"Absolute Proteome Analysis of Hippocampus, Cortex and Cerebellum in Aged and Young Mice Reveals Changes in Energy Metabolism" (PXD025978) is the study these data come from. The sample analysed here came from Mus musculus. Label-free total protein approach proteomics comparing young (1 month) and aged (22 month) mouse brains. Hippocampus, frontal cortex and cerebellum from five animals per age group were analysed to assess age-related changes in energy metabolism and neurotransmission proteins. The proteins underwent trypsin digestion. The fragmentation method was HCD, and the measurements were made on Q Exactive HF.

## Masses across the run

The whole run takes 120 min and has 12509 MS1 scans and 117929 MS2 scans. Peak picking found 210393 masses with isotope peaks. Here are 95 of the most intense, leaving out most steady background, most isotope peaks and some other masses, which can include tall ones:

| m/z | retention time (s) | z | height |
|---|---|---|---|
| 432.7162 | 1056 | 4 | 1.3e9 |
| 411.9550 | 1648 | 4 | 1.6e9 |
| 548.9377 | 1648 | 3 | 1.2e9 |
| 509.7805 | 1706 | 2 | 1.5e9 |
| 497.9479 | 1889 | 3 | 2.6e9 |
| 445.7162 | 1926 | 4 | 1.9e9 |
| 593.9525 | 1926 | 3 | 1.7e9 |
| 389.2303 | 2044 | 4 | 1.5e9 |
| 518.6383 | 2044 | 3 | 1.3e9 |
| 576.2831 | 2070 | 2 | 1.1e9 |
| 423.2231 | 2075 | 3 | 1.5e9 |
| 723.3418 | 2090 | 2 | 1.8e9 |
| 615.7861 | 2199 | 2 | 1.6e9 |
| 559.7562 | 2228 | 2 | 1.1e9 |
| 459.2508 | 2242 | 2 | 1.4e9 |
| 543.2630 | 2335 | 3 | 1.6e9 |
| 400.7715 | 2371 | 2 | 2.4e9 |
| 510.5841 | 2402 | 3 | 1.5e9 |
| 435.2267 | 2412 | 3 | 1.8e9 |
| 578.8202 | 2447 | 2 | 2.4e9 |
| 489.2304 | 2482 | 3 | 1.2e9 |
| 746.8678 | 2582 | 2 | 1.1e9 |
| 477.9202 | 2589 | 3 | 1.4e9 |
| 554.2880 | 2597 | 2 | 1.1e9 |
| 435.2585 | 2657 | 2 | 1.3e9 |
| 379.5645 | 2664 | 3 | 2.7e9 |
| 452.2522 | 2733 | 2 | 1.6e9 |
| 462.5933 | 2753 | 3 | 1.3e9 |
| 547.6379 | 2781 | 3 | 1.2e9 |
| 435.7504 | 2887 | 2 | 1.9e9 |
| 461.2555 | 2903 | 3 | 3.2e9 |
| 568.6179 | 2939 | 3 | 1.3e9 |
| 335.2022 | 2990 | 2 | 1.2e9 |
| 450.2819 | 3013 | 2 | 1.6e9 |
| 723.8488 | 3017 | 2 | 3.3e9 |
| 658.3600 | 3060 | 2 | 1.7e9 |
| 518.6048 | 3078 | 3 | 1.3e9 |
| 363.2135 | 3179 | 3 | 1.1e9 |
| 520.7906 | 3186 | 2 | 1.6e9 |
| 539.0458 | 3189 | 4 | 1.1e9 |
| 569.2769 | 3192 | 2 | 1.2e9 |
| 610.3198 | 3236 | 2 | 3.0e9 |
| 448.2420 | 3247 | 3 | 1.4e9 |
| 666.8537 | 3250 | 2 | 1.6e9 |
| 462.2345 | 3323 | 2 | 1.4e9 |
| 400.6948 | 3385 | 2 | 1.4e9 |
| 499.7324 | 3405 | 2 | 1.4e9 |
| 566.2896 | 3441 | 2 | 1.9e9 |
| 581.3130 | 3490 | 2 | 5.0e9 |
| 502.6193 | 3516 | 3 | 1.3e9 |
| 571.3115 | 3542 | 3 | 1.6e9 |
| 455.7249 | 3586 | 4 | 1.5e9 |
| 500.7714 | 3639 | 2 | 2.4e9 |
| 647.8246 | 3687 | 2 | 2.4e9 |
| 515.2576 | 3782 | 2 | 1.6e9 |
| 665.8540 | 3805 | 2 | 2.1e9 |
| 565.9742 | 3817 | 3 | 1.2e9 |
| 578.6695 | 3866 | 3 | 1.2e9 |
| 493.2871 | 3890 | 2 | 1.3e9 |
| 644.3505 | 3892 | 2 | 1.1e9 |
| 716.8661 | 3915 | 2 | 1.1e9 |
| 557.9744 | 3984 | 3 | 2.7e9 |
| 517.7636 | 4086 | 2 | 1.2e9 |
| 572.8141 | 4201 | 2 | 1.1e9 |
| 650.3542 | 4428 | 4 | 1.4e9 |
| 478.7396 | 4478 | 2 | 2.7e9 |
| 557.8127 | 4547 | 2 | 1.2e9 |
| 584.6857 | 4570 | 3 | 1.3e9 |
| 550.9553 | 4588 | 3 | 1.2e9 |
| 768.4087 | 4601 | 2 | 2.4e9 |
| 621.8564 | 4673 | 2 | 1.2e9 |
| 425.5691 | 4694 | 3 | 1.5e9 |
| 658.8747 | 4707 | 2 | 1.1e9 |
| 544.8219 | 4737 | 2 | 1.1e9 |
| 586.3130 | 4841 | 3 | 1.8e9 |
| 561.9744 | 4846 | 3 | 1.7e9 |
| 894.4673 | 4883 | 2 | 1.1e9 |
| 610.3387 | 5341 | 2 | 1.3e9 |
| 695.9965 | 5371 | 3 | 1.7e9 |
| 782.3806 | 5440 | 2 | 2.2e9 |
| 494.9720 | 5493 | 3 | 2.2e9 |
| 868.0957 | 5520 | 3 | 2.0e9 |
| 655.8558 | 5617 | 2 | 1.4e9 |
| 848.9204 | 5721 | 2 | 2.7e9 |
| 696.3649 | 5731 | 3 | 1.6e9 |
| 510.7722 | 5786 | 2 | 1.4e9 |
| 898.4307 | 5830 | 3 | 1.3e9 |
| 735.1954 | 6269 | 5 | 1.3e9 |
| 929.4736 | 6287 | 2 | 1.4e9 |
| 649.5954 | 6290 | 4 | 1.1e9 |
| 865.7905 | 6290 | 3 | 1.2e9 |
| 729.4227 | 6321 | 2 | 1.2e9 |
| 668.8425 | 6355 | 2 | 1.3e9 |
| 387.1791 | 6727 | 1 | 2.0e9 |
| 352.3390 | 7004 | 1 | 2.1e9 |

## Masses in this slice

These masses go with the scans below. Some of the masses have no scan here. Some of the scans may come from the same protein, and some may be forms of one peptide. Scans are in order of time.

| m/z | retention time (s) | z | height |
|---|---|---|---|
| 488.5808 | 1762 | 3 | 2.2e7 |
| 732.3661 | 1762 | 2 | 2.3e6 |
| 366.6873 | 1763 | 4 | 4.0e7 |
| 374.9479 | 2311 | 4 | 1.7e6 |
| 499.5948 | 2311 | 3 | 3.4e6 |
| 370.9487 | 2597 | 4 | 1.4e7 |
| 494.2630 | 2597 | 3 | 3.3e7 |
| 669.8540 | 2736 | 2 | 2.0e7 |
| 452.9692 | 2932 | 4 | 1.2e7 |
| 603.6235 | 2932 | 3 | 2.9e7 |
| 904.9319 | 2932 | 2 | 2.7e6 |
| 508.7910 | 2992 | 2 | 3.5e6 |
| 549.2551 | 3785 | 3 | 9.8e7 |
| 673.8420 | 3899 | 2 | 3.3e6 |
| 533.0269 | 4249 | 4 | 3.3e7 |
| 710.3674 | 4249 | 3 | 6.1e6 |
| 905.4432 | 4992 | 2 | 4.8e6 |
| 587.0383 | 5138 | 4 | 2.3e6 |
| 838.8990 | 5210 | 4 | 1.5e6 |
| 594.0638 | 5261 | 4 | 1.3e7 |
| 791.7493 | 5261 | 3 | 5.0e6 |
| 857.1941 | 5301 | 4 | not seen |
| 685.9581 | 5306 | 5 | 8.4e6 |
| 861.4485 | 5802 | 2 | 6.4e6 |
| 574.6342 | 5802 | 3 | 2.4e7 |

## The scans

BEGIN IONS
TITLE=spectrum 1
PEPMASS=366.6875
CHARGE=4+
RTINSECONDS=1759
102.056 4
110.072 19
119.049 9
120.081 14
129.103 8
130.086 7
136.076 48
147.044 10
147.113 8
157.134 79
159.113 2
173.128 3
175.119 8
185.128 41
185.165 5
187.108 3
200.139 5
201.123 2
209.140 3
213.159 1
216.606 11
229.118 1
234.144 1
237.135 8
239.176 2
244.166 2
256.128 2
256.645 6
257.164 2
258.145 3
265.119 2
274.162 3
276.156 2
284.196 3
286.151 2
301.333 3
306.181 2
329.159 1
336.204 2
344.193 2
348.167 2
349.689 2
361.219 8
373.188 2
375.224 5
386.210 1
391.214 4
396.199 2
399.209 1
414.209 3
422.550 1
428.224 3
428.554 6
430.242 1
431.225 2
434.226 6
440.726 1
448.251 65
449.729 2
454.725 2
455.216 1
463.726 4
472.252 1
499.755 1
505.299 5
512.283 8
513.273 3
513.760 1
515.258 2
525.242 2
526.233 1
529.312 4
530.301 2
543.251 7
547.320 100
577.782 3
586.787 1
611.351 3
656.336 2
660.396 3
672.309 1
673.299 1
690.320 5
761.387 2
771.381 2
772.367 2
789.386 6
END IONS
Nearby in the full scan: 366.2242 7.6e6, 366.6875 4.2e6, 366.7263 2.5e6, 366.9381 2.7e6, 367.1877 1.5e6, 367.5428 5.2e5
Annotated peaks: y1 at 147.113 | y2 at 276.156 | y3 at 375.224 | y4 at 512.283 | y4^2+ at 256.645 | y5 at 611.351 | y5^2+ at 306.181 | y9^3+ at 391.214 | y10^3+ at 434.226 | y1-H2O at 129.103 | y1-NH3 at 130.086 | y2-H2O at 258.145 | y8-NH3^2+ at 499.755 | a2 at 265.119 | internal-VHV at 336.204 | internal-ERQ-H2O at 396.199 | internal-ERQ at 414.209 | internal-ERQE at 543.251 | imm E at 102.056 | imm H at 110.072 | imm F at 120.081 | imm Y at 136.076
Top candidate: YERQEFVHVEK 99%
Source protein: ArfGAP with dual PH domains 1 (Adap1, E9PY16)

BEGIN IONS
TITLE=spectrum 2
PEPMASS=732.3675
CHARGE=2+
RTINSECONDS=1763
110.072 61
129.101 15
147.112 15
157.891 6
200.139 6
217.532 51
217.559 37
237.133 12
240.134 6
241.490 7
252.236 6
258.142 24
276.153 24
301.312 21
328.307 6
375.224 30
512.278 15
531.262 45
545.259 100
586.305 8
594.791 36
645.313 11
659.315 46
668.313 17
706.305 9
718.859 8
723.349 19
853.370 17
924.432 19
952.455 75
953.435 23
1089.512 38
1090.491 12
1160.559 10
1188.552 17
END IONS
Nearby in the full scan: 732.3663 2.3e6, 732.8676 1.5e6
The same neutral mass as scan 1, at another charge and at about the same time. Recurring here: that scan's y1, y2, y3 and y4.
Annotated peaks: y1 at 147.112 | y2 at 276.153 | y3 at 375.224 | y4 at 512.278 | y9^2+ at 586.305 | b5 at 706.305 | b6 at 853.370 | b7 at 952.455 | b8 at 1089.512 | b8^2+ at 545.259 | b9 at 1188.552 | b9^2+ at 594.791 | b10^2+ at 659.315 | y1-H2O at 129.101 | y2-H2O at 258.142 | prec-H2O^2+ at 723.349 | internal-VH at 237.133 | imm H at 110.072
Top candidate: YERQEFVHVEK 99%
Source protein: ArfGAP with dual PH domains 1 (Adap1, E9PY16)

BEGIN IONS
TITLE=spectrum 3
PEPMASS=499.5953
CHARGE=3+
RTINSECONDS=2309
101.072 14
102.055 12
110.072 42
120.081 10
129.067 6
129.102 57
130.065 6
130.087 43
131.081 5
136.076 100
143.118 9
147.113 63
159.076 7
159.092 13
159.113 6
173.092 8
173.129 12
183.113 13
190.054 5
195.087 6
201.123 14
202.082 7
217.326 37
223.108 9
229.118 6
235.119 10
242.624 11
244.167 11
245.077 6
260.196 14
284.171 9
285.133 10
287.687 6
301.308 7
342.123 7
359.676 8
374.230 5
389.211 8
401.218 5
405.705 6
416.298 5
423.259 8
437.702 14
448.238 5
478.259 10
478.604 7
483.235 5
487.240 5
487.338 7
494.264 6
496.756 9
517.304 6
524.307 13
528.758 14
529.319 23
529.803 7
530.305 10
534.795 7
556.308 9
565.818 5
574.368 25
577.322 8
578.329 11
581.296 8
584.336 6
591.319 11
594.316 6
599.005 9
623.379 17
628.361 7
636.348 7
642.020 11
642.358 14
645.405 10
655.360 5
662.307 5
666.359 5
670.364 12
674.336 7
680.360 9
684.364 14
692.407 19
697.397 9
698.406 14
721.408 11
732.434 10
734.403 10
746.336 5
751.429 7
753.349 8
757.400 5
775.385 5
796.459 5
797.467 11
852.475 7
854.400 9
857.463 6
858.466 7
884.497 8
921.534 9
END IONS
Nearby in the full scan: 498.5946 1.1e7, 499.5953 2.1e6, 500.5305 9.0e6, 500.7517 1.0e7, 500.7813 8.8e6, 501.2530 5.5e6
Annotated peaks: y1 at 147.113 | y2 at 260.196 | y3 at 423.259 | y4 at 524.307 | y5 at 623.379 | y6 at 751.429 | y8 at 921.534 | y9^2+ at 529.803 | y10^2+ at 578.329 | b3 at 342.123 | b7 at 746.336 | b8^2+ at 437.702 | b9^2+ at 487.240 | y1-H2O at 129.102 | y1-NH3 at 130.087 | y6-NH3 at 734.403 | y12-H2O^2+ at 666.359 | b10-H2O^2+ at 528.758 | prec-CH4SO^3+ at 478.259 | imm Q at 101.072 | imm H at 110.072 | imm Y at 136.076
Top candidate: M(ox)GHPHGLQVTYLK 99%
Source protein: ArfGAP with dual PH domains 1 (Adap1, E9PY16)
Further peaks fit a co-eluting peptide: LPRPLTSSASAIRK (3+, m/z 499.64): y3 at 416.298 | y4 at 487.338 | y5 at 574.368 | y6 at 645.405 | y7 at 732.434

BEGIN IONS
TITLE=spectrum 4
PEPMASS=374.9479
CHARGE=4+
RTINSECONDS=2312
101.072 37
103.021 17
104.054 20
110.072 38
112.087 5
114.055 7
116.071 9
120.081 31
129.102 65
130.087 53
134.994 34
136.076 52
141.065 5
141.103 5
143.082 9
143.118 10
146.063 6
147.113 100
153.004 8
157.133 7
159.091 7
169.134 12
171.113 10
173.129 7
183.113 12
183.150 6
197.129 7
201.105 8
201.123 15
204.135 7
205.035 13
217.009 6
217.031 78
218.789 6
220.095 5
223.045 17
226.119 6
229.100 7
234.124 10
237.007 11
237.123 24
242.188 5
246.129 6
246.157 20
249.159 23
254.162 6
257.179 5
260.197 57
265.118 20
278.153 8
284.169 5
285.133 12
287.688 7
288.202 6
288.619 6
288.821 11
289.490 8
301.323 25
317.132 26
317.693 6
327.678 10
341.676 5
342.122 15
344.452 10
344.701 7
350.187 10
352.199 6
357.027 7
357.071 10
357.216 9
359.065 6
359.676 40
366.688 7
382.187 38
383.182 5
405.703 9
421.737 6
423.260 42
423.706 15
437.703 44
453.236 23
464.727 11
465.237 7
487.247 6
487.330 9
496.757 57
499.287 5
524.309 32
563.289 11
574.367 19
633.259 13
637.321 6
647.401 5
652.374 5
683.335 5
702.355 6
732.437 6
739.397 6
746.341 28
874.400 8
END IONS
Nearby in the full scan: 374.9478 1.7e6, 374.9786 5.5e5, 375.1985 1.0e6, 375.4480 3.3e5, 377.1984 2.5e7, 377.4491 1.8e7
The same neutral mass as scan 3, in a different charge state and at about the same time. Recurring here: that scan's b3, b7, b8^2+, y1, y2, y3 and y4.
Annotated peaks: y1 at 147.113 | y2 at 260.197 | y3 at 423.260 | y4 at 524.309 | b3 at 342.122 | b4^2+ at 220.095 | b5^2+ at 288.619 | b6 at 633.259 | b6^2+ at 317.132 | b7 at 746.341 | b8 at 874.400 | b8^2+ at 437.703 | y1-H2O at 129.102 | y1-NH3 at 130.087 | y2-H2O at 242.188 | b2-CH4SO at 141.065 | imm Q at 101.072 | imm M at 104.054 | imm H at 110.072 | imm Y at 136.076
Top candidate: M(ox)GHPHGLQVTYLK 99%
Source protein: ArfGAP with dual PH domains 1 (Adap1, E9PY16)

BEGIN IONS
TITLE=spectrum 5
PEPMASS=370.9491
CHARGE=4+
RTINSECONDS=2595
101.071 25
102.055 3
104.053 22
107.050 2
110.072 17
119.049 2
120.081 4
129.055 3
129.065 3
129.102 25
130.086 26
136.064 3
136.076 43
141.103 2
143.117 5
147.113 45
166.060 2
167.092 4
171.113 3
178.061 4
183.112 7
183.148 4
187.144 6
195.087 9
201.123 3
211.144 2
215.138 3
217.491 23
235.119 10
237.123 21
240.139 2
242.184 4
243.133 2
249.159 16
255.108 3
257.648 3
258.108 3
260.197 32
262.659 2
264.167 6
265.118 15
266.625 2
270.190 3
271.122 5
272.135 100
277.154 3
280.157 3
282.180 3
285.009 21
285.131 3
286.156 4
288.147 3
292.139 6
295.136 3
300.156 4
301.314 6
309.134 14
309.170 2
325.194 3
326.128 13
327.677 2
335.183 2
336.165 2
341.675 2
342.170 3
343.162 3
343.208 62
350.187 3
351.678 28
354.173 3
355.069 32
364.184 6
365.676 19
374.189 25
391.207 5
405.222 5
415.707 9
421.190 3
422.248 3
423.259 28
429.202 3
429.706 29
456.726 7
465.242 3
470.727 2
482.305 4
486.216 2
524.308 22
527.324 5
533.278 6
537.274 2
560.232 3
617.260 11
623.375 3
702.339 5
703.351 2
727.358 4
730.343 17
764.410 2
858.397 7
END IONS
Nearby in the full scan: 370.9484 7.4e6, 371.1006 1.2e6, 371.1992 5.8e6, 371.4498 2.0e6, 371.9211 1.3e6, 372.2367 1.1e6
Against scan 4, this peptide measures about 16.00 Da lighter. The peaks in common include scan 4's y1, y2, y3 and y4. Moved by the same mass, divided by the ion's charge: scan 4's b3 to 326.128, b6 to 617.260, b6^2+ to 309.134, b7 to 730.343, b8 to 858.397.
Annotated peaks: y1 at 147.113 | y2 at 260.197 | y3 at 423.259 | y4 at 524.308 | y4^2+ at 262.659 | y5 at 623.375 | b3 at 326.128 | b6 at 617.260 | b6^2+ at 309.134 | b7 at 730.343 | b7^2+ at 365.676 | b8 at 858.397 | b8^2+ at 429.706 | y1-H2O at 129.102 | y1-NH3 at 130.086 | y2-H2O at 242.184 | b8-NH3^2+ at 421.190 | b9-NH3^2+ at 470.727 | internal-GHP at 292.139 | internal-VTY at 364.184 | internal-PHGL at 405.222 | internal-GHPH at 429.202 | imm Q at 101.071 | imm M at 104.053 | imm H at 110.072 | imm Y at 136.076
Top candidate: MGHPHGLQVTYLK 99%
Source protein: ArfGAP with dual PH domains 1 (Adap1, E9PY16)

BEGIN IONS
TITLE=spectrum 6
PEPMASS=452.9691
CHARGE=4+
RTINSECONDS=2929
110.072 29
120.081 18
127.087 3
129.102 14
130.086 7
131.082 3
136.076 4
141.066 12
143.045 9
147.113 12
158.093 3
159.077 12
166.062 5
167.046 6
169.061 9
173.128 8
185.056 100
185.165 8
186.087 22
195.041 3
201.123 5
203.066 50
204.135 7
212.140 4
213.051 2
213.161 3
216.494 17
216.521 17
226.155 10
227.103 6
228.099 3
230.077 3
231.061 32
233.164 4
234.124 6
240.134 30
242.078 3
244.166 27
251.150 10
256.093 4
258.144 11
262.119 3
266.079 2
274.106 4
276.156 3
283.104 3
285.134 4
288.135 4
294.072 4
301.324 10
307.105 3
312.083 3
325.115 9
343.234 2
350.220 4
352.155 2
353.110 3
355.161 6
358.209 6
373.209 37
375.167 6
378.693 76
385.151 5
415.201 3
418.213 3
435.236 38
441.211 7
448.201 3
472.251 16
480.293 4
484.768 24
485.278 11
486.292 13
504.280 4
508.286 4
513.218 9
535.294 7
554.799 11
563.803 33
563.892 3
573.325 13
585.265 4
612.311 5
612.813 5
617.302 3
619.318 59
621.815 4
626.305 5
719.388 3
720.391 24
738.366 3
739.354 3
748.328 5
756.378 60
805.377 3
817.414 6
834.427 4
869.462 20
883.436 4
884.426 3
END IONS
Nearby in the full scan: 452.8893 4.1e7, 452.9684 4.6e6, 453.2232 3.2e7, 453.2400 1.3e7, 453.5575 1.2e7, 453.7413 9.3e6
Annotated peaks: y1 at 147.113 | y2 at 204.135 | y4 at 448.201 | y5 at 585.265 | y6 at 748.328 | b2 at 230.077 | y1-H2O at 129.102 | y1-NH3 at 130.086 | y12-NH3^2+ at 738.366 | b2-NH3 at 213.051 | imm H at 110.072 | imm F at 120.081 | imm Y at 136.076
Top candidate: DNSTRNIFIYHEDGK 90%
Source protein: ArfGAP with dual PH domains 1 (Adap1, E9PY16)

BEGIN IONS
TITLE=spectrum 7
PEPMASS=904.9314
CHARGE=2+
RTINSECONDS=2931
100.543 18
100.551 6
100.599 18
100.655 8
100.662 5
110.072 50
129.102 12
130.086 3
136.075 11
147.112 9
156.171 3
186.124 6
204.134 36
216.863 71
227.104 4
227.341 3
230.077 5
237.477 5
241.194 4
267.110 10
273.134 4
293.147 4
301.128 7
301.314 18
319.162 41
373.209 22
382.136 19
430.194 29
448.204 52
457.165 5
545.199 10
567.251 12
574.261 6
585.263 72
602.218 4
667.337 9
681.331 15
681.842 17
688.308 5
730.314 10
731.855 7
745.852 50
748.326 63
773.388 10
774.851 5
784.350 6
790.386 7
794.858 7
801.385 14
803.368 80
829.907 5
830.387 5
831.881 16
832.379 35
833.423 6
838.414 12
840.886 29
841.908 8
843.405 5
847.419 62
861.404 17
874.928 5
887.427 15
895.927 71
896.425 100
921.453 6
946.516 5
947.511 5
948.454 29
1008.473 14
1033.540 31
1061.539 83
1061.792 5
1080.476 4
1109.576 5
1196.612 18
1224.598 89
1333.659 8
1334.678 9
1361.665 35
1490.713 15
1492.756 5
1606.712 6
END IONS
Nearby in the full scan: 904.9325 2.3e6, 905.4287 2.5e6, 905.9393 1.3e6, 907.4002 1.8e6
Same neutral mass as scan 6, in a different charge state and at about the same time. Shared peaks include that scan's b2, y1, y2, y4, y5 and y6.
Annotated peaks: y1 at 147.112 | y2 at 204.134 | y3 at 319.162 | y4 at 448.204 | y5 at 585.263 | y6 at 748.326 | y7 at 861.404 | y8 at 1008.473 | y12 at 1492.756 | y14^2+ at 847.419 | b2 at 230.077 | b5 at 574.261 | b6 at 688.308 | b7 at 801.385 | b8 at 948.454 | b9 at 1061.539 | b10 at 1224.598 | b11 at 1361.665 | b11^2+ at 681.331 | b12 at 1490.713 | b12^2+ at 745.852 | b13^2+ at 803.368 | b14^2+ at 831.881 | y1-H2O at 129.102 | y1-NH3 at 130.086 | y2-H2O at 186.124 | y4-H2O at 430.194 | y5-H2O at 567.251 | y6-H2O at 730.314 | y7-H2O at 843.405 | y14-H2O^2+ at 838.414 | b7-NH3 at 784.350 | b13-NH3^2+ at 794.858 | a7 at 773.388 | a9 at 1033.540 | a10 at 1196.612 | a11 at 1333.659 | prec-H2O^2+ at 895.927 | prec-NH3^2+ at 896.425 | internal-HE at 267.110 | internal-YH-CO at 273.134 | internal-YH at 301.128 | internal-HED at 382.136 | internal-YHED at 545.199 | imm H at 110.072 | imm Y at 136.075
Top candidate: DNSTRNIFIYHEDGK 99%
Source protein: ArfGAP with dual PH domains 1 (Adap1, E9PY16)

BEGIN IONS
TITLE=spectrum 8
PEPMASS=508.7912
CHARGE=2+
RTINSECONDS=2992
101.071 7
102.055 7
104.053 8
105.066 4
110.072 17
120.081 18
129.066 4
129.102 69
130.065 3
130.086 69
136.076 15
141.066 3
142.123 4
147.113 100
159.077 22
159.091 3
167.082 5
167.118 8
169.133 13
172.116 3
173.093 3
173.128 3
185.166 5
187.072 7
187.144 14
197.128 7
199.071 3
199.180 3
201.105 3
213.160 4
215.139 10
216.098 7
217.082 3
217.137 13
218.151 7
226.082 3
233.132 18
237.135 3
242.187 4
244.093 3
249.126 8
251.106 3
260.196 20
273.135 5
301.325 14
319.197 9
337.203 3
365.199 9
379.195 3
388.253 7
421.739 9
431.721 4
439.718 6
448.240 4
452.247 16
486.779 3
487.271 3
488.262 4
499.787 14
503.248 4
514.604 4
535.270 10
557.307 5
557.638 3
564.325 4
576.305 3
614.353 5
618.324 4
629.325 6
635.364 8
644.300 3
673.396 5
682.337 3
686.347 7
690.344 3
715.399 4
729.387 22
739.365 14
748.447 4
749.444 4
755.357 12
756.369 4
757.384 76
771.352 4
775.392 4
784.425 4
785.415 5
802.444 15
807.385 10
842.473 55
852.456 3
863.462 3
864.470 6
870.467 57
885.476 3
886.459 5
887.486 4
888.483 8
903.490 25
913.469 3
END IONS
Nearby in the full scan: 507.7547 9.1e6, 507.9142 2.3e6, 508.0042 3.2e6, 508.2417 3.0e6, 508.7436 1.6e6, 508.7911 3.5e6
Annotated peaks: y1 at 147.113 | y2 at 260.196 | y4 at 388.253 | y6 at 673.396 | y6^2+ at 337.203 | y7 at 802.444 | y8 at 903.490 | y8^2+ at 452.247 | b2 at 215.139 | b5 at 629.325 | b6 at 686.347 | b7 at 757.384 | b7^2+ at 379.195 | b8 at 870.467 | y1-H2O at 129.102 | y1-NH3 at 130.086 | y2-H2O at 242.187 | y7-H2O at 784.425 | y7-NH3 at 785.415 | y8-H2O at 885.476 | y8-NH3 at 886.459 | b2-H2O at 197.128 | b8-H2O at 852.456 | a2 at 187.144 | a7 at 729.387 | a8 at 842.473 | prec-H2O^2+ at 499.787 | internal-GA-CO at 101.071 | internal-GA at 129.066 | internal-EG-CO at 159.077 | internal-EG at 187.072 | imm E at 102.055
Top candidate: LTEREGALK 99%
Source protein: ArfGAP with dual PH domains 1 (Adap1, E9PY16)

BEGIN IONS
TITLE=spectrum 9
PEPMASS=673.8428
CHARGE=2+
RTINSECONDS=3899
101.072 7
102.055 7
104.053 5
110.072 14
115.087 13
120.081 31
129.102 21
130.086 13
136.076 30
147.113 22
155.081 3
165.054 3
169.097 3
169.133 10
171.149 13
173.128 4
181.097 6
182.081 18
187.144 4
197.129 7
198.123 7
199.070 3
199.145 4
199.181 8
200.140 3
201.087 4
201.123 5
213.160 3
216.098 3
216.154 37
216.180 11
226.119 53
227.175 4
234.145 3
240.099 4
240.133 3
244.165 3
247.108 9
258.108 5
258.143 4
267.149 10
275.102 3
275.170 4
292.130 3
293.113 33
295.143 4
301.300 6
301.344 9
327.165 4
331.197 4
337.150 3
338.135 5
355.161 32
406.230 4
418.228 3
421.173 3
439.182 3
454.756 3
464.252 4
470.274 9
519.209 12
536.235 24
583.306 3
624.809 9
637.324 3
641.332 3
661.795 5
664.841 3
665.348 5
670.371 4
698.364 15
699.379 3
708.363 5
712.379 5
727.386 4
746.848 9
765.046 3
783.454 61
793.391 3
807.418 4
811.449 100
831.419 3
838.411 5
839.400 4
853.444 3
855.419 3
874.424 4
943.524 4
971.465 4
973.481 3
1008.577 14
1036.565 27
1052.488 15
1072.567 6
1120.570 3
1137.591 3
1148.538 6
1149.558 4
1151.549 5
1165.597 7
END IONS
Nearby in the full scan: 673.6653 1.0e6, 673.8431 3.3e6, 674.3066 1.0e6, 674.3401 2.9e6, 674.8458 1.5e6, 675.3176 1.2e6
Annotated peaks: y1 at 182.081 | y3 at 439.182 | y4 at 536.235 | y9 at 1148.538 | b2 at 199.145 | b4 at 470.274 | b6 at 698.364 | b7 at 811.449 | b7^2+ at 406.230 | b8^2+ at 454.756 | b9 at 1036.565 | b10 at 1165.597 | b10^2+ at 583.306 | y2-H2O at 293.113 | y3-H2O at 421.173 | y4-NH3 at 519.209 | a2 at 171.149 | a6 at 670.371 | a7 at 783.454 | prec-H2O^2+ at 664.841 | internal-PQE-H2O at 337.150 | internal-PQE at 355.161 | imm Q at 101.072 | imm E at 102.055 | imm M at 104.053 | imm Y at 136.076
Top candidate: VVDRPMLPQEY 99%
Source protein: ArfGAP with dual PH domains 1 (Adap1, E9PY16)

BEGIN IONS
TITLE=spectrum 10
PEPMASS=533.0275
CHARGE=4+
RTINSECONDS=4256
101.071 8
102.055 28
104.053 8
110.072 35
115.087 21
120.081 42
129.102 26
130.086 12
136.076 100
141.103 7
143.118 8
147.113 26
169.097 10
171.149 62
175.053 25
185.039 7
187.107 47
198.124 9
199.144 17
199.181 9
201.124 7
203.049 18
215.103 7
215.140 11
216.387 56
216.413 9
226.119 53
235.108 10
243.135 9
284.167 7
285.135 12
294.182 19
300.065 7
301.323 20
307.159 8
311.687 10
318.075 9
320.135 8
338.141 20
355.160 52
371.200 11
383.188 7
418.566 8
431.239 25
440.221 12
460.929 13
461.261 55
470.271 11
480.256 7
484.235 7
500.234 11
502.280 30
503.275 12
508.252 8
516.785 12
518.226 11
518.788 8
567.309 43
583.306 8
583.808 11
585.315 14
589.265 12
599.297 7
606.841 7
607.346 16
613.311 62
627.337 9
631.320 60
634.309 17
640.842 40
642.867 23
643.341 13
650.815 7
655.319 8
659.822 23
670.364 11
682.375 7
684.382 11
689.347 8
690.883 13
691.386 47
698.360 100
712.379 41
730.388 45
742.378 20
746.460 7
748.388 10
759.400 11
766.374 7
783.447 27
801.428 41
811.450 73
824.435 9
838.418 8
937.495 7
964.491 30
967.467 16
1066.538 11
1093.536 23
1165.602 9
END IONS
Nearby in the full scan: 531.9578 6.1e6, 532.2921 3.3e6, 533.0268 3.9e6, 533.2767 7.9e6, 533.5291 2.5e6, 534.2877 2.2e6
Against scan 9, the neutral mass is about 782.41 Da heavier. Recurring here: that scan's b2, b4, b6, b7, b10 and b10^2+. Shifted by that mass: that scan's y1 to 964.491 (y8 here).
Annotated peaks: y1 at 147.113 | y2 at 294.182 | y3 at 431.239 | y4 at 502.280 | y5 at 631.320 | y6 at 730.388 | y7 at 801.428 | y8 at 964.491 | y9 at 1093.536 | y11^2+ at 659.822 | y11^3+ at 440.221 | b2 at 199.144 | b4 at 470.271 | b5^2+ at 284.167 | b6 at 698.360 | b7 at 811.450 | b9^2+ at 518.788 | b10 at 1165.602 | b10^2+ at 583.306 | y1-H2O at 129.102 | y1-NH3 at 130.086 | y5-H2O at 613.311 | y5-H2O^2+ at 307.159 | y6-H2O at 712.379 | y11-H2O^2+ at 650.815 | a2 at 171.149 | internal-VD-CO at 187.107 | internal-PQ-CO at 198.124 | internal-VD at 215.103 | internal-PQ at 226.119 | internal-YA at 235.108 | internal-HF at 285.135 | internal-PQE at 355.160 | internal-PQEY at 518.226 | internal-PQEYA at 589.265 | imm Q at 101.071 | imm E at 102.055 | imm M at 104.053 | imm H at 110.072 | imm F at 120.081 | imm Y at 136.076 | b10^2+ iso1 at 583.808
Top candidate: VVDRPMLPQEYAVEAHFK 99%
Source protein: ArfGAP with dual PH domains 1 (Adap1, E9PY16)

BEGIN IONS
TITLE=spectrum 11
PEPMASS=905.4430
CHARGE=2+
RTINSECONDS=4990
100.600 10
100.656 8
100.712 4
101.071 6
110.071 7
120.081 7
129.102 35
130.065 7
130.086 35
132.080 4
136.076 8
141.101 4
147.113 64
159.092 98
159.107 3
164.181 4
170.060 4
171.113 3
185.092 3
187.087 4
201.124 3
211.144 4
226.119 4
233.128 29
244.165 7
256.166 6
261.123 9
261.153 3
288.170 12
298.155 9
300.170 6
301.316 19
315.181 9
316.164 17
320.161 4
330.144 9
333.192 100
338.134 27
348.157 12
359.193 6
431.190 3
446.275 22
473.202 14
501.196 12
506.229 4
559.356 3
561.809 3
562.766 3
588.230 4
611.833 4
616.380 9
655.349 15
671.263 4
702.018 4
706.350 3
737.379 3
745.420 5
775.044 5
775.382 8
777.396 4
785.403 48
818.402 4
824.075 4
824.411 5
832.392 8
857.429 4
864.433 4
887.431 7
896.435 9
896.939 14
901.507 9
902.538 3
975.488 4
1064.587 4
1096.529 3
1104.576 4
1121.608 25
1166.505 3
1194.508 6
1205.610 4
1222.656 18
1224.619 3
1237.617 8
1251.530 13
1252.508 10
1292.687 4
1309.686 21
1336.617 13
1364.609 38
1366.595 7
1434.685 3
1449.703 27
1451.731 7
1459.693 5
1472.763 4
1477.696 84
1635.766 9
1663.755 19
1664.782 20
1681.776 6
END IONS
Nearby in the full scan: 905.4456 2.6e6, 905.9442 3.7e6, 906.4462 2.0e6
Annotated peaks: y1 at 147.113 | y2 at 333.192 | y3 at 446.275 | y4 at 559.356 | y5 at 616.380 | y6 at 745.420 | y8 at 1064.587 | y9 at 1121.608 | y10 at 1222.656 | y10^2+ at 611.833 | y11 at 1309.686 | y11^2+ at 655.349 | y12 at 1472.763 | y13^2+ at 785.403 | b3 at 338.134 | b4 at 501.196 | b5 at 588.230 | b10 at 1194.508 | b11 at 1251.530 | b12 at 1364.609 | b13 at 1477.696 | b14 at 1663.755 | b14^2+ at 832.392 | y1-H2O at 129.102 | y1-NH3 at 130.086 | y2-H2O at 315.181 | y2-NH3 at 316.164 | y9-NH3 at 1104.576 | b6-H2O at 671.263 | b13-H2O at 1459.693 | a4 at 473.202 | a10 at 1166.505 | a12 at 1336.617 | a13 at 1449.703 | prec-H2O^2+ at 896.435 | prec-NH3^2+ at 896.939 | internal-GL at 171.113 | internal-PY-CO at 233.128 | internal-PY at 261.123 | internal-LW at 300.170 | internal-PYS-H2O at 330.144 | internal-PYS at 348.157 | imm Q at 101.071 | imm Y at 136.076 | imm W at 159.092
Top candidate: (pyro)-QEPYSTGYREGLLWK 99%
Source protein: ArfGAP with dual PH domains 1 (Adap1, E9PY16)

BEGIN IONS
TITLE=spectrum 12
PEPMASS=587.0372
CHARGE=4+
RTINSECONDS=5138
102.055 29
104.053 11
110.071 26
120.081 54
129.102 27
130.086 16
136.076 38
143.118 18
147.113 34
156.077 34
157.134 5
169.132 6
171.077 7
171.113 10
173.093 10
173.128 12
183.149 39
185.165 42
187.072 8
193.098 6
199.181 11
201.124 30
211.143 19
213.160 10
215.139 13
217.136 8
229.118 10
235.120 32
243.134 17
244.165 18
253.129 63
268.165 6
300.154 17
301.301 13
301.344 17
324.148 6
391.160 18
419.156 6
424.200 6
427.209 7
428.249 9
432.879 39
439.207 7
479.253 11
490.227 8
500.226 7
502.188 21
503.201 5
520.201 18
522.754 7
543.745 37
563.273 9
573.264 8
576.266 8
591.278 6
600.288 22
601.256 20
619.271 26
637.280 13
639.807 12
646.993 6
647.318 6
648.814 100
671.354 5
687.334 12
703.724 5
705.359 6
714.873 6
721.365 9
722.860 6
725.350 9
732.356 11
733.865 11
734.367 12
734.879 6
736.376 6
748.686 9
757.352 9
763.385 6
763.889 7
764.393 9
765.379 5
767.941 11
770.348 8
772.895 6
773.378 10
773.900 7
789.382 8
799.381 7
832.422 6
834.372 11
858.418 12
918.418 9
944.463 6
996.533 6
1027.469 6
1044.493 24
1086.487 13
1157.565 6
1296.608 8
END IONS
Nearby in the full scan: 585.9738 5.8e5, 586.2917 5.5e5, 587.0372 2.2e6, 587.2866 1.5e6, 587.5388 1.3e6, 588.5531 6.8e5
Annotated peaks: y1 at 156.077 | y2 at 253.129 | y3 at 439.207 | y4 at 576.266 | y6 at 770.348 | y8^2+ at 500.226 | y9 at 1086.487 | y9^2+ at 543.745 | y10^2+ at 600.288 | y11 at 1296.608 | y11^2+ at 648.814 | y11^3+ at 432.879 | y12^2+ at 705.359 | y13^2+ at 733.865 | b6 at 637.280 | y2-H2O at 235.120 | y10-H2O^2+ at 591.278 | y11-H2O^2+ at 639.807 | y13-NH3^2+ at 725.350 | y14-H2O^2+ at 789.382 | b4-H2O at 419.156 | b5-H2O at 520.201 | b6-H2O at 619.271 | b7-H2O at 732.356 | b9-H2O at 918.418 | a1 at 102.055 | internal-GLP at 268.165 | internal-LEG at 300.154 | imm H at 110.071 | imm Y at 136.076 | y13^2+ iso1 at 734.367
Top candidate: ESGYTVLEGLPLSTQGHHWPH 99%
Source protein: ArfGAP with dual PH domains 1 (Adap1, E9PY16)

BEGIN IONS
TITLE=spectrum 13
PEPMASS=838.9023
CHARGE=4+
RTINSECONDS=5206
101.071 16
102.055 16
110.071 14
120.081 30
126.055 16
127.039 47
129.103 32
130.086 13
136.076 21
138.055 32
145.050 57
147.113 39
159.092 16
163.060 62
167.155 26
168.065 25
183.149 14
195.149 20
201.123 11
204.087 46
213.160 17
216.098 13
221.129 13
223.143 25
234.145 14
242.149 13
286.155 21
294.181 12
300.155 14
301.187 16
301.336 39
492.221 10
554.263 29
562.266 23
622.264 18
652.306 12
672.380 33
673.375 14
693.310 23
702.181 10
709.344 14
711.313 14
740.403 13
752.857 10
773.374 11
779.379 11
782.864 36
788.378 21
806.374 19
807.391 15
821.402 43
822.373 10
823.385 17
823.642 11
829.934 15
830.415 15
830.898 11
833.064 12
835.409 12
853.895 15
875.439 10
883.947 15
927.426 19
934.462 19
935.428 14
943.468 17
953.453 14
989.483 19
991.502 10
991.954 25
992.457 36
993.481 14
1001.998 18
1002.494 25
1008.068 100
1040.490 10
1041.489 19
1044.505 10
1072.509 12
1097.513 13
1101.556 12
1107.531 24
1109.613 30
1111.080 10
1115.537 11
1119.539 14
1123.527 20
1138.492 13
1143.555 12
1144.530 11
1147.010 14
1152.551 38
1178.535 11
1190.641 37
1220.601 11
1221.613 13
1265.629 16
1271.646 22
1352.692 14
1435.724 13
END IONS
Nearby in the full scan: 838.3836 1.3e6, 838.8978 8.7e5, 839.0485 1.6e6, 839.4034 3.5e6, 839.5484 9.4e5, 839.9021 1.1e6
Annotated peaks: y1 at 147.113 | y2 at 234.145 | y13^2+ at 709.344 | y14^2+ at 752.857 | y15^2+ at 788.378 | y16^2+ at 853.895 | y17^2+ at 927.426 | y18^2+ at 991.954 | y19^2+ at 1041.489 | b8 at 943.468 | b9 at 1072.509 | b10 at 1143.555 | b28^3+ at 1040.490 | y1-H2O at 129.103 | y1-NH3 at 130.086 | y7-NH3 at 821.402 | y15-H2O^2+ at 779.379 | b21-NH3^2+ at 1178.535 | a9 at 1044.505 | imm Q at 101.071 | imm E at 102.055 | imm H at 110.071 | imm F at 120.081 | imm W at 159.092 | y18^2+ iso1 at 992.457
Top candidate: SVRLDAWDEAQVEFMASHGNEAARATFESK 90%
Source protein: ArfGAP with dual PH domains 1 (Adap1, E9PY16)

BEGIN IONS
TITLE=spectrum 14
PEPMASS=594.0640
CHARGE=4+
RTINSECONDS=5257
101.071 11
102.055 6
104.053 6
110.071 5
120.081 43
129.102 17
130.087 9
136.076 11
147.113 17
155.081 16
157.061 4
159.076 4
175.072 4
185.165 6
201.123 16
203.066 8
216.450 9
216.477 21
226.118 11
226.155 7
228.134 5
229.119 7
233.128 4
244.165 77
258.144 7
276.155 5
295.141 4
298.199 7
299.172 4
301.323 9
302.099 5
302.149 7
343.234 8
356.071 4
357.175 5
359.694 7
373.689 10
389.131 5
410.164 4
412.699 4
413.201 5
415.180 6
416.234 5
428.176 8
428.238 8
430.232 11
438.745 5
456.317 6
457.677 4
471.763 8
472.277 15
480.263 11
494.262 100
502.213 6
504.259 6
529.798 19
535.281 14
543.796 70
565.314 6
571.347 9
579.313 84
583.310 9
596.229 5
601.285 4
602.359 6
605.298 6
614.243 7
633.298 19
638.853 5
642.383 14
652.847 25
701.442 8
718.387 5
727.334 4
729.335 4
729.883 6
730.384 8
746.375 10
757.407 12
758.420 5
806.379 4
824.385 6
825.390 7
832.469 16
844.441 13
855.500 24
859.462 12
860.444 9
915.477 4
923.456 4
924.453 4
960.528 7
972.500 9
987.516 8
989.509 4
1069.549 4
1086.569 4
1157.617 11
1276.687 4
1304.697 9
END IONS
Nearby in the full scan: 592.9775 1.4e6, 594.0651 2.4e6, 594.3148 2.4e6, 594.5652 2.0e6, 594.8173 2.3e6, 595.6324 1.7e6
Annotated peaks: y1 at 147.113 | y2 at 244.165 | y3 at 343.234 | y4 at 456.317 | y5 at 571.347 | y6 at 642.383 | y7 at 757.407 | y8 at 844.441 | y9 at 915.477 | y10 at 972.500 | y11 at 1069.549 | y11^2+ at 535.281 | b5 at 583.310 | b6 at 746.375 | b6^2+ at 373.689 | b7 at 859.462 | b7^2+ at 430.232 | b8 at 987.516 | b8^2+ at 494.262 | b9^2+ at 543.796 | b10 at 1157.617 | b10^2+ at 579.313 | b11 at 1304.697 | b11^2+ at 652.847 | b13^2+ at 729.883 | y1-H2O at 129.102 | y1-NH3 at 130.087 | y2-H2O at 226.155 | b4-H2O at 428.238 | a11 at 1276.687 | internal-PG at 155.081 | internal-AS at 159.076 | internal-SD-CO at 175.072 | internal-SD at 203.066 | internal-PGA at 226.118 | internal-QV at 228.134 | internal-QVA at 299.172 | internal-DAD at 302.099 | internal-FPG at 302.149 | internal-SDAD at 389.131 | internal-DADL at 415.180 | internal-PGASD at 428.176 | imm Q at 101.071 | imm H at 110.071 | imm F at 120.081 | imm Y at 136.076 | b13^2+ iso1 at 730.384
Top candidate: AARFHYLQVAFPGASDADLVPK 99%
Source protein: ArfGAP with dual PH domains 1 (Adap1, E9PY16)
Further peaks fit a co-eluting peptide: DLQMVNISLR (2+, m/z 594.82): b2 at 229.119 | b3 at 357.175 | y5 at 602.359 | y7 at 832.469 | y8 at 960.528

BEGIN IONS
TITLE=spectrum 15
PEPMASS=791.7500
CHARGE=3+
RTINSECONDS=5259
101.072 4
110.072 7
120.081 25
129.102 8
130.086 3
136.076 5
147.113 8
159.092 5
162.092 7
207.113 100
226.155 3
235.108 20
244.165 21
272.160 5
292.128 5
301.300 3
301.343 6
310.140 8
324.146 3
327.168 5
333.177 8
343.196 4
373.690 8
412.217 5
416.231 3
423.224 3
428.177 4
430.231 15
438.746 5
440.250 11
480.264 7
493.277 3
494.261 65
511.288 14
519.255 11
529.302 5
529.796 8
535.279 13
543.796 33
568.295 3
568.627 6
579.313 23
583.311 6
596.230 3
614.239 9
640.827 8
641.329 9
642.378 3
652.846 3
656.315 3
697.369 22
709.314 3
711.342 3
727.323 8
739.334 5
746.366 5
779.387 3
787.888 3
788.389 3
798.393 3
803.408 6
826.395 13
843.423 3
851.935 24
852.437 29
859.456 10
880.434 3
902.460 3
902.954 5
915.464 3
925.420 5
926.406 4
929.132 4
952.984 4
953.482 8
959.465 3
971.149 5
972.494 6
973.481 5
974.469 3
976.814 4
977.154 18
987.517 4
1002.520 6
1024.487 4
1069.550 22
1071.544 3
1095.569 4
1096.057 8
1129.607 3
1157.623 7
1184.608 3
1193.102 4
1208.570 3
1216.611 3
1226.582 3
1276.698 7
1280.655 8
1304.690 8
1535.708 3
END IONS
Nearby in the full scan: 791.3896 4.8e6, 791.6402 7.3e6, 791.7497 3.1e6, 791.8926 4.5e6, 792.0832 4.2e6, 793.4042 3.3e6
Same neutral mass as scan 14, at another charge and at about the same time. Recurring here: that scan's b11, b11^2+, y1, y2, y6, y10, y11 and y11^2+.
Annotated peaks: y1 at 147.113 | y2 at 244.165 | y6 at 642.378 | y10 at 972.494 | y11 at 1069.550 | y11^2+ at 535.279 | y12 at 1216.611 | b5 at 583.311 | b6 at 746.366 | b6^2+ at 373.690 | b7 at 859.456 | b7^2+ at 430.231 | b8 at 987.517 | b8^2+ at 494.261 | b9^2+ at 543.796 | b10 at 1157.623 | b10^2+ at 579.313 | b11 at 1304.690 | b11^2+ at 652.846 | b18^2+ at 959.465 | y1-H2O at 129.102 | y1-NH3 at 130.086 | y2-H2O at 226.155 | a11 at 1276.698 | internal-PGASD at 428.177 | imm Q at 101.072 | imm H at 110.072 | imm F at 120.081 | imm Y at 136.076
Top candidate: AARFHYLQVAFPGASDADLVPK 99%
Source protein: ArfGAP with dual PH domains 1 (Adap1, E9PY16)
Further peaks fit a co-eluting peptide: SFGSGTELGHWVTTPPDIPGSRNLHWGEK (4+, m/z 791.39): b2 at 235.108 | b3 at 292.128 | y3 at 333.177 | y4 at 519.255 | y5 at 656.315 | y11 at 1280.655

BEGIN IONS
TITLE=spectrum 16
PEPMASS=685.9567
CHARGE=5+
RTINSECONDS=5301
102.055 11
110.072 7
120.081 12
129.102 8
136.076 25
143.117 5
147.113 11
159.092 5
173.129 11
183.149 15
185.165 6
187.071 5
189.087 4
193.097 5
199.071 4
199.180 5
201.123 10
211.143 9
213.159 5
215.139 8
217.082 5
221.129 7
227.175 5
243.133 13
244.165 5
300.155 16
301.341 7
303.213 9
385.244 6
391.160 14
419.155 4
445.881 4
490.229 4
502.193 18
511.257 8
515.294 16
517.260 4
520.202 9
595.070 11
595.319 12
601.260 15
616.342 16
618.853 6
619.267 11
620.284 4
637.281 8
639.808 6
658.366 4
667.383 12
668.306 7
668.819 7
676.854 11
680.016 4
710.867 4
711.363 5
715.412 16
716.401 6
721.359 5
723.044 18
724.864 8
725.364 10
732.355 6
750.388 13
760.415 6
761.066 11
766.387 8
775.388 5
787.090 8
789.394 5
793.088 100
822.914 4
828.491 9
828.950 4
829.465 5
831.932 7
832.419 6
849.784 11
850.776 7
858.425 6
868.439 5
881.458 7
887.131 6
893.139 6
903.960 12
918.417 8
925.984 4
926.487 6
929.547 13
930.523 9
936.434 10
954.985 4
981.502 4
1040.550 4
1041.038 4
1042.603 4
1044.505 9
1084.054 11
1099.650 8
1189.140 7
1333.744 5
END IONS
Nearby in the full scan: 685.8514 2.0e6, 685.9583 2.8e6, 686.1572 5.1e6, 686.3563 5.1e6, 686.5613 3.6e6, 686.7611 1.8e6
Relative to scan 12, the neutral mass is about 1080.63 Da heavier. Shared peaks include scan 12's b6. Moved by the same mass, divided by the ion's charge: that scan's y2 to 1333.744 (y12 here), y8^2+ to 1040.550 (y18^2+ here), y9^2+ to 1084.054 (y19^2+ here), y11^2+ to 1189.140 (y21^2+ here), y11^3+ to 793.088 (y21^3+ here).
Annotated peaks: y1 at 147.113 | y2 at 303.213 | y4 at 515.294 | y5 at 616.342 | y6 at 715.412 | y7 at 828.491 | y8 at 929.547 | y10 at 1099.650 | y11^2+ at 618.853 | y12 at 1333.744 | y12^2+ at 667.383 | y13^2+ at 760.415 | y14^2+ at 828.950 | y16^2+ at 925.984 | y18^2+ at 1040.550 | y19^2+ at 1084.054 | y19^3+ at 723.044 | y21^2+ at 1189.140 | y21^3+ at 793.088 | y23^3+ at 849.784 | b2 at 217.082 | b6 at 637.281 | b9 at 936.434 | y1-H2O at 129.102 | y5-NH3^2+ at 300.155 | y12-H2O^2+ at 658.366 | y17-NH3^2+ at 981.502 | b2-H2O at 199.071 | b4-H2O at 419.155 | b5-H2O at 520.202 | b6-H2O at 619.267 | b7-H2O at 732.355 | b9-H2O at 918.417 | a1 at 102.055 | a2 at 189.087 | internal-TV-CO at 173.129 | internal-LP-CO at 183.149 | internal-VL-CO at 185.165 | internal-EG at 187.071 | internal-TV at 201.123 | internal-LP at 211.143 | internal-VL at 213.159 | internal-IT at 215.139 | internal-LE at 243.133 | internal-GITI at 385.244 | imm H at 110.072 | imm Y at 136.076 | imm W at 159.092 | y16^2+ iso1 at 926.487
Top candidate: ESGYTVLEGLPLSTQGHHWPHGITIVTPDRK 99%
Source protein: ArfGAP with dual PH domains 1 (Adap1, E9PY16)

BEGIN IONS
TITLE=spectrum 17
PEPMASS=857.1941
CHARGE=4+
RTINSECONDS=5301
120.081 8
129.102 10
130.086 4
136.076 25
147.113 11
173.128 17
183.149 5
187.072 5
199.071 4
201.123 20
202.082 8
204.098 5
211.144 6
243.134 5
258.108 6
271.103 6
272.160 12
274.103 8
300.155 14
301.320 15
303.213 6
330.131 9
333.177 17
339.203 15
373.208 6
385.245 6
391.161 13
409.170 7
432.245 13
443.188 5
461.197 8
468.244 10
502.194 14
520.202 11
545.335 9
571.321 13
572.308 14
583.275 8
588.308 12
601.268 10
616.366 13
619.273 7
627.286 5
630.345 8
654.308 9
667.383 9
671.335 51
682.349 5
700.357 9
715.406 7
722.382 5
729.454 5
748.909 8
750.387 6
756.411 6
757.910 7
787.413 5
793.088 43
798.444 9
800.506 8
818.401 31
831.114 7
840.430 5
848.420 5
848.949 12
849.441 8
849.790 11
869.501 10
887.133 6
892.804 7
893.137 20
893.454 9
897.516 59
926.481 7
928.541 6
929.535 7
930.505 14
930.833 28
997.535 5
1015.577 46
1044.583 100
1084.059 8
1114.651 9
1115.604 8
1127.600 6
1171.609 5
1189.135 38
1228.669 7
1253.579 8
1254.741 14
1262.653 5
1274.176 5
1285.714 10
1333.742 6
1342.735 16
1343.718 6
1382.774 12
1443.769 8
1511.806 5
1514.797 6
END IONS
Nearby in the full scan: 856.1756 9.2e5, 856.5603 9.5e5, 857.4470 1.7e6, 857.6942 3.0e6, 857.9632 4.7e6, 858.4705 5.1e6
The same neutral mass as scan 16, at another charge and at about the same time. Recurring here: scan 16's y6, y8, y12, y12^2+, y19^2+, y21^2+, y21^3+ and y23^3+.
Annotated peaks: y1 at 147.113 | y2 at 303.213 | y6 at 715.406 | y8 at 929.535 | y12 at 1333.742 | y12^2+ at 667.383 | y19^2+ at 1084.059 | y21^2+ at 1189.135 | y21^3+ at 793.088 | y23^2+ at 1274.176 | y23^3+ at 849.790 | y24^3+ at 892.804 | y25^3+ at 930.505 | b3 at 274.103 | y1-H2O at 129.102 | y1-NH3 at 130.086 | b2-H2O at 199.071 | b5-H2O at 520.202 | b6-H2O at 619.273 | imm Y at 136.076 | y24^3+ iso1 at 893.137 | y25^3+ iso1 at 930.833
Top candidate: ESGYTVLEGLPLSTQGHHWPHGITIVTPDRK 90%
Source protein: ArfGAP with dual PH domains 1 (Adap1, E9PY16)
Further peaks fit a co-eluting peptide: SLATGGNVSQALALVGEK (2+, m/z 857.97): b2 at 201.123 | b3 at 272.160 | y3 at 333.177 | b4 at 373.208 | y4 at 432.245 | y6 at 616.366 | b8 at 700.357 | y7 at 729.454 | y9 at 928.541 | y10 at 1015.577 | y11 at 1114.651 | y13 at 1285.714 | y14 at 1342.735 | y15 at 1443.769

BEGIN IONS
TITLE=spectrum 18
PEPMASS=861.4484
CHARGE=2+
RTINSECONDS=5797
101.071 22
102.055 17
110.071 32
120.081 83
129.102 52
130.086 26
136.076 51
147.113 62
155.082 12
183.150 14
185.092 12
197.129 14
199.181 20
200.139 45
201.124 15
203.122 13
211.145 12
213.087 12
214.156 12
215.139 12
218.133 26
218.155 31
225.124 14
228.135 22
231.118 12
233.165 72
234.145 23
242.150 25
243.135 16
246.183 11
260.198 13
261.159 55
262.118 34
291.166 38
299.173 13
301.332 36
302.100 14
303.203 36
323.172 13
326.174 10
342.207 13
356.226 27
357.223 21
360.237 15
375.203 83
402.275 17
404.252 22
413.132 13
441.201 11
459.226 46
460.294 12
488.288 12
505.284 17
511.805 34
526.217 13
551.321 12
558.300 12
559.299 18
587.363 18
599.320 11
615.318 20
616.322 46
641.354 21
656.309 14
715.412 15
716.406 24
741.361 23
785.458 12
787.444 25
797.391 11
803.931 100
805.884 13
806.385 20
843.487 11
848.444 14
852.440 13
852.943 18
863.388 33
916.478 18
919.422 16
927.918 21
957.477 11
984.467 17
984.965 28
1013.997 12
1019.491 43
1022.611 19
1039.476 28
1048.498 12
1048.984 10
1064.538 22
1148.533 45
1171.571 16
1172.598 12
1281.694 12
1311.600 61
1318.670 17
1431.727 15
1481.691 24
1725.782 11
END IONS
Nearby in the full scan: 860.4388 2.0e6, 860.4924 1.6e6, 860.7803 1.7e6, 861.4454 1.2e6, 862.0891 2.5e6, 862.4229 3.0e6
Annotated peaks: y1 at 147.113 | y2 at 234.145 | y3 at 291.166 | y4 at 404.252 | y5 at 551.321 | y12 at 1281.694 | y12^2+ at 641.354 | y15^2+ at 803.931 | b2 at 213.087 | b3 at 326.174 | b4 at 441.201 | b11 at 1171.571 | b13 at 1431.727 | y1-H2O at 129.102 | y1-NH3 at 130.086 | a2 at 185.092 | prec-H2O^2+ at 852.440 | prec-NH3^2+ at 852.943 | internal-PLDAFA at 615.318 | imm E at 102.055 | imm F at 120.081
Top candidate: DPLDAFARGEVFIGSK 98%
Source protein: ArfGAP with dual PH domains 1 (Adap1, E9PY16)
Further peaks fit a co-eluting peptide: IFNIQLEDEGLYECEAENIRGK (3+, m/z 861.75): b2 at 261.159 | y3 at 360.237 | b3 at 375.203 | b4 at 488.288 | y5 at 587.363 | y6 at 716.406 | y7 at 787.444 | y9 at 1019.491 | y10 at 1148.533 | y11 at 1311.600 | y15 at 1725.782

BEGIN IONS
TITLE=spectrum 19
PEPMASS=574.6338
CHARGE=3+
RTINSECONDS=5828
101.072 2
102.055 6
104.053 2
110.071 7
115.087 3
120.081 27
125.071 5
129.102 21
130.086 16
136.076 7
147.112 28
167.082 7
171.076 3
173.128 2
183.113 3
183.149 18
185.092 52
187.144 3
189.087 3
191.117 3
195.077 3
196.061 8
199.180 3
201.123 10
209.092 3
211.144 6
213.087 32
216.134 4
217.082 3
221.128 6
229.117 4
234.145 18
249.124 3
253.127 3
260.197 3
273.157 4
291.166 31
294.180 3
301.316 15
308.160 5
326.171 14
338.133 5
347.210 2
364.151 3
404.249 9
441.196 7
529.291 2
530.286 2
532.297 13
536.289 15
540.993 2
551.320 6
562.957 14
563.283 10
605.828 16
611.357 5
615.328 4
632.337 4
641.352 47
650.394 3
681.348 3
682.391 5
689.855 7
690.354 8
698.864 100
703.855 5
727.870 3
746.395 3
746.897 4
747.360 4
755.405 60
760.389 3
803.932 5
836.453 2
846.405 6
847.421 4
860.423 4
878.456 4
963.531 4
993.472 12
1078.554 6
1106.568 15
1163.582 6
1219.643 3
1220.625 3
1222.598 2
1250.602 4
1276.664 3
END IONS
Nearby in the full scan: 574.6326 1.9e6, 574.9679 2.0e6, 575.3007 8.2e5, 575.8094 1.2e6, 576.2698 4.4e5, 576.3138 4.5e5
Same neutral mass as scan 18, at another charge. Shared peaks include scan 18's b4, y1, y2, y3, y4, y5, y12^2+ and y15^2+.
Annotated peaks: y1 at 147.112 | y2 at 234.145 | y3 at 291.166 | y4 at 404.249 | y5 at 551.320 | y8 at 836.453 | y10^2+ at 532.297 | y11^2+ at 605.828 | y12^2+ at 641.352 | y13^2+ at 698.864 | y14^2+ at 755.405 | y15^2+ at 803.932 | y15^3+ at 536.289 | b2 at 213.087 | b3 at 326.171 | b4 at 441.196 | y1-H2O at 129.102 | y1-NH3 at 130.086 | y2-H2O at 216.134 | y3-H2O at 273.157 | y13-H2O^2+ at 689.855 | y13-NH3^2+ at 690.354 | y14-H2O^2+ at 746.395 | y14-NH3^2+ at 746.897 | b2-H2O at 195.077 | b3-H2O at 308.160 | a2 at 185.092 | internal-PL-CO at 183.149 | internal-LD-CO at 201.123 | internal-PL at 211.144 | internal-LD at 229.117 | imm E at 102.055 | imm F at 120.081
Top candidate: DPLDAFARGEVFIGSK 99%
Source protein: ArfGAP with dual PH domains 1 (Adap1, E9PY16)

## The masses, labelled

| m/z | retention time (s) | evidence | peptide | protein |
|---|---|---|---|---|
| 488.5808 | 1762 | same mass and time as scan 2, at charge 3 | YERQEFVHVEK | Adap1 |
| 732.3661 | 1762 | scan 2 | YERQEFVHVEK | Adap1 |
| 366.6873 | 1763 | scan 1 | YERQEFVHVEK | Adap1 |
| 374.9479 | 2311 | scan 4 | M(ox)GHPHGLQVTYLK | Adap1 |
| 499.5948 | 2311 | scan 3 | M(ox)GHPHGLQVTYLK | Adap1 |
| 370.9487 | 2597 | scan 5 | MGHPHGLQVTYLK | Adap1 |
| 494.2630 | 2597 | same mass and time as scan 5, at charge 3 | MGHPHGLQVTYLK | Adap1 |
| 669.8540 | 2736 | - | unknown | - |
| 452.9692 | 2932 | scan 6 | DNSTRNIFIYHEDGK | Adap1 |
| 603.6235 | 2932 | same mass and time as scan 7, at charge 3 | DNSTRNIFIYHEDGK | Adap1 |
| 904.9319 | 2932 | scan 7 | DNSTRNIFIYHEDGK | Adap1 |
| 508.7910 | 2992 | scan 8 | LTEREGALK | Adap1 |
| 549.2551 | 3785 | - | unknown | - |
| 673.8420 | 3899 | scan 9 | VVDRPMLPQEY | Adap1 |
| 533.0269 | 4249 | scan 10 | VVDRPMLPQEYAVEAHFK | Adap1 |
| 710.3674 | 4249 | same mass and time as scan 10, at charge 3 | VVDRPMLPQEYAVEAHFK | Adap1 |
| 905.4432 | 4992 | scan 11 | (pyro)-QEPYSTGYREGLLWK | Adap1 |
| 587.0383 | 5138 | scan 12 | ESGYTVLEGLPLSTQGHHWPH | Adap1 |
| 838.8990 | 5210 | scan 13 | SVRLDAWDEAQVEFMASHGNEAARATFESK | Adap1 |
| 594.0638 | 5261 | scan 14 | AARFHYLQVAFPGASDADLVPK | Adap1 |
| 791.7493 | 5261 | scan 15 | AARFHYLQVAFPGASDADLVPK | Adap1 |
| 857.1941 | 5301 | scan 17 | ESGYTVLEGLPLSTQGHHWPHGITIVTPDRK | Adap1 |
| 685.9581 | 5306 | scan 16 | ESGYTVLEGLPLSTQGHHWPHGITIVTPDRK | Adap1 |
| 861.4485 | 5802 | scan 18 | DPLDAFARGEVFIGSK | Adap1 |
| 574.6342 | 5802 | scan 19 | DPLDAFARGEVFIGSK | Adap1 |

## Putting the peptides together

- Scans 1, 2, 3, 4, 5, 6, 7, 8, 9, 10, 11, 12, 13, 14, 15, 16, 17, 18 and 19: 12 peptides of ArfGAP with dual PH domains 1 (Adap1, E9PY16). These scans cover residues 59-88, 113-138, 153-161, 189-216, 227-248, 287-333 and 354-371 of its 374 residues.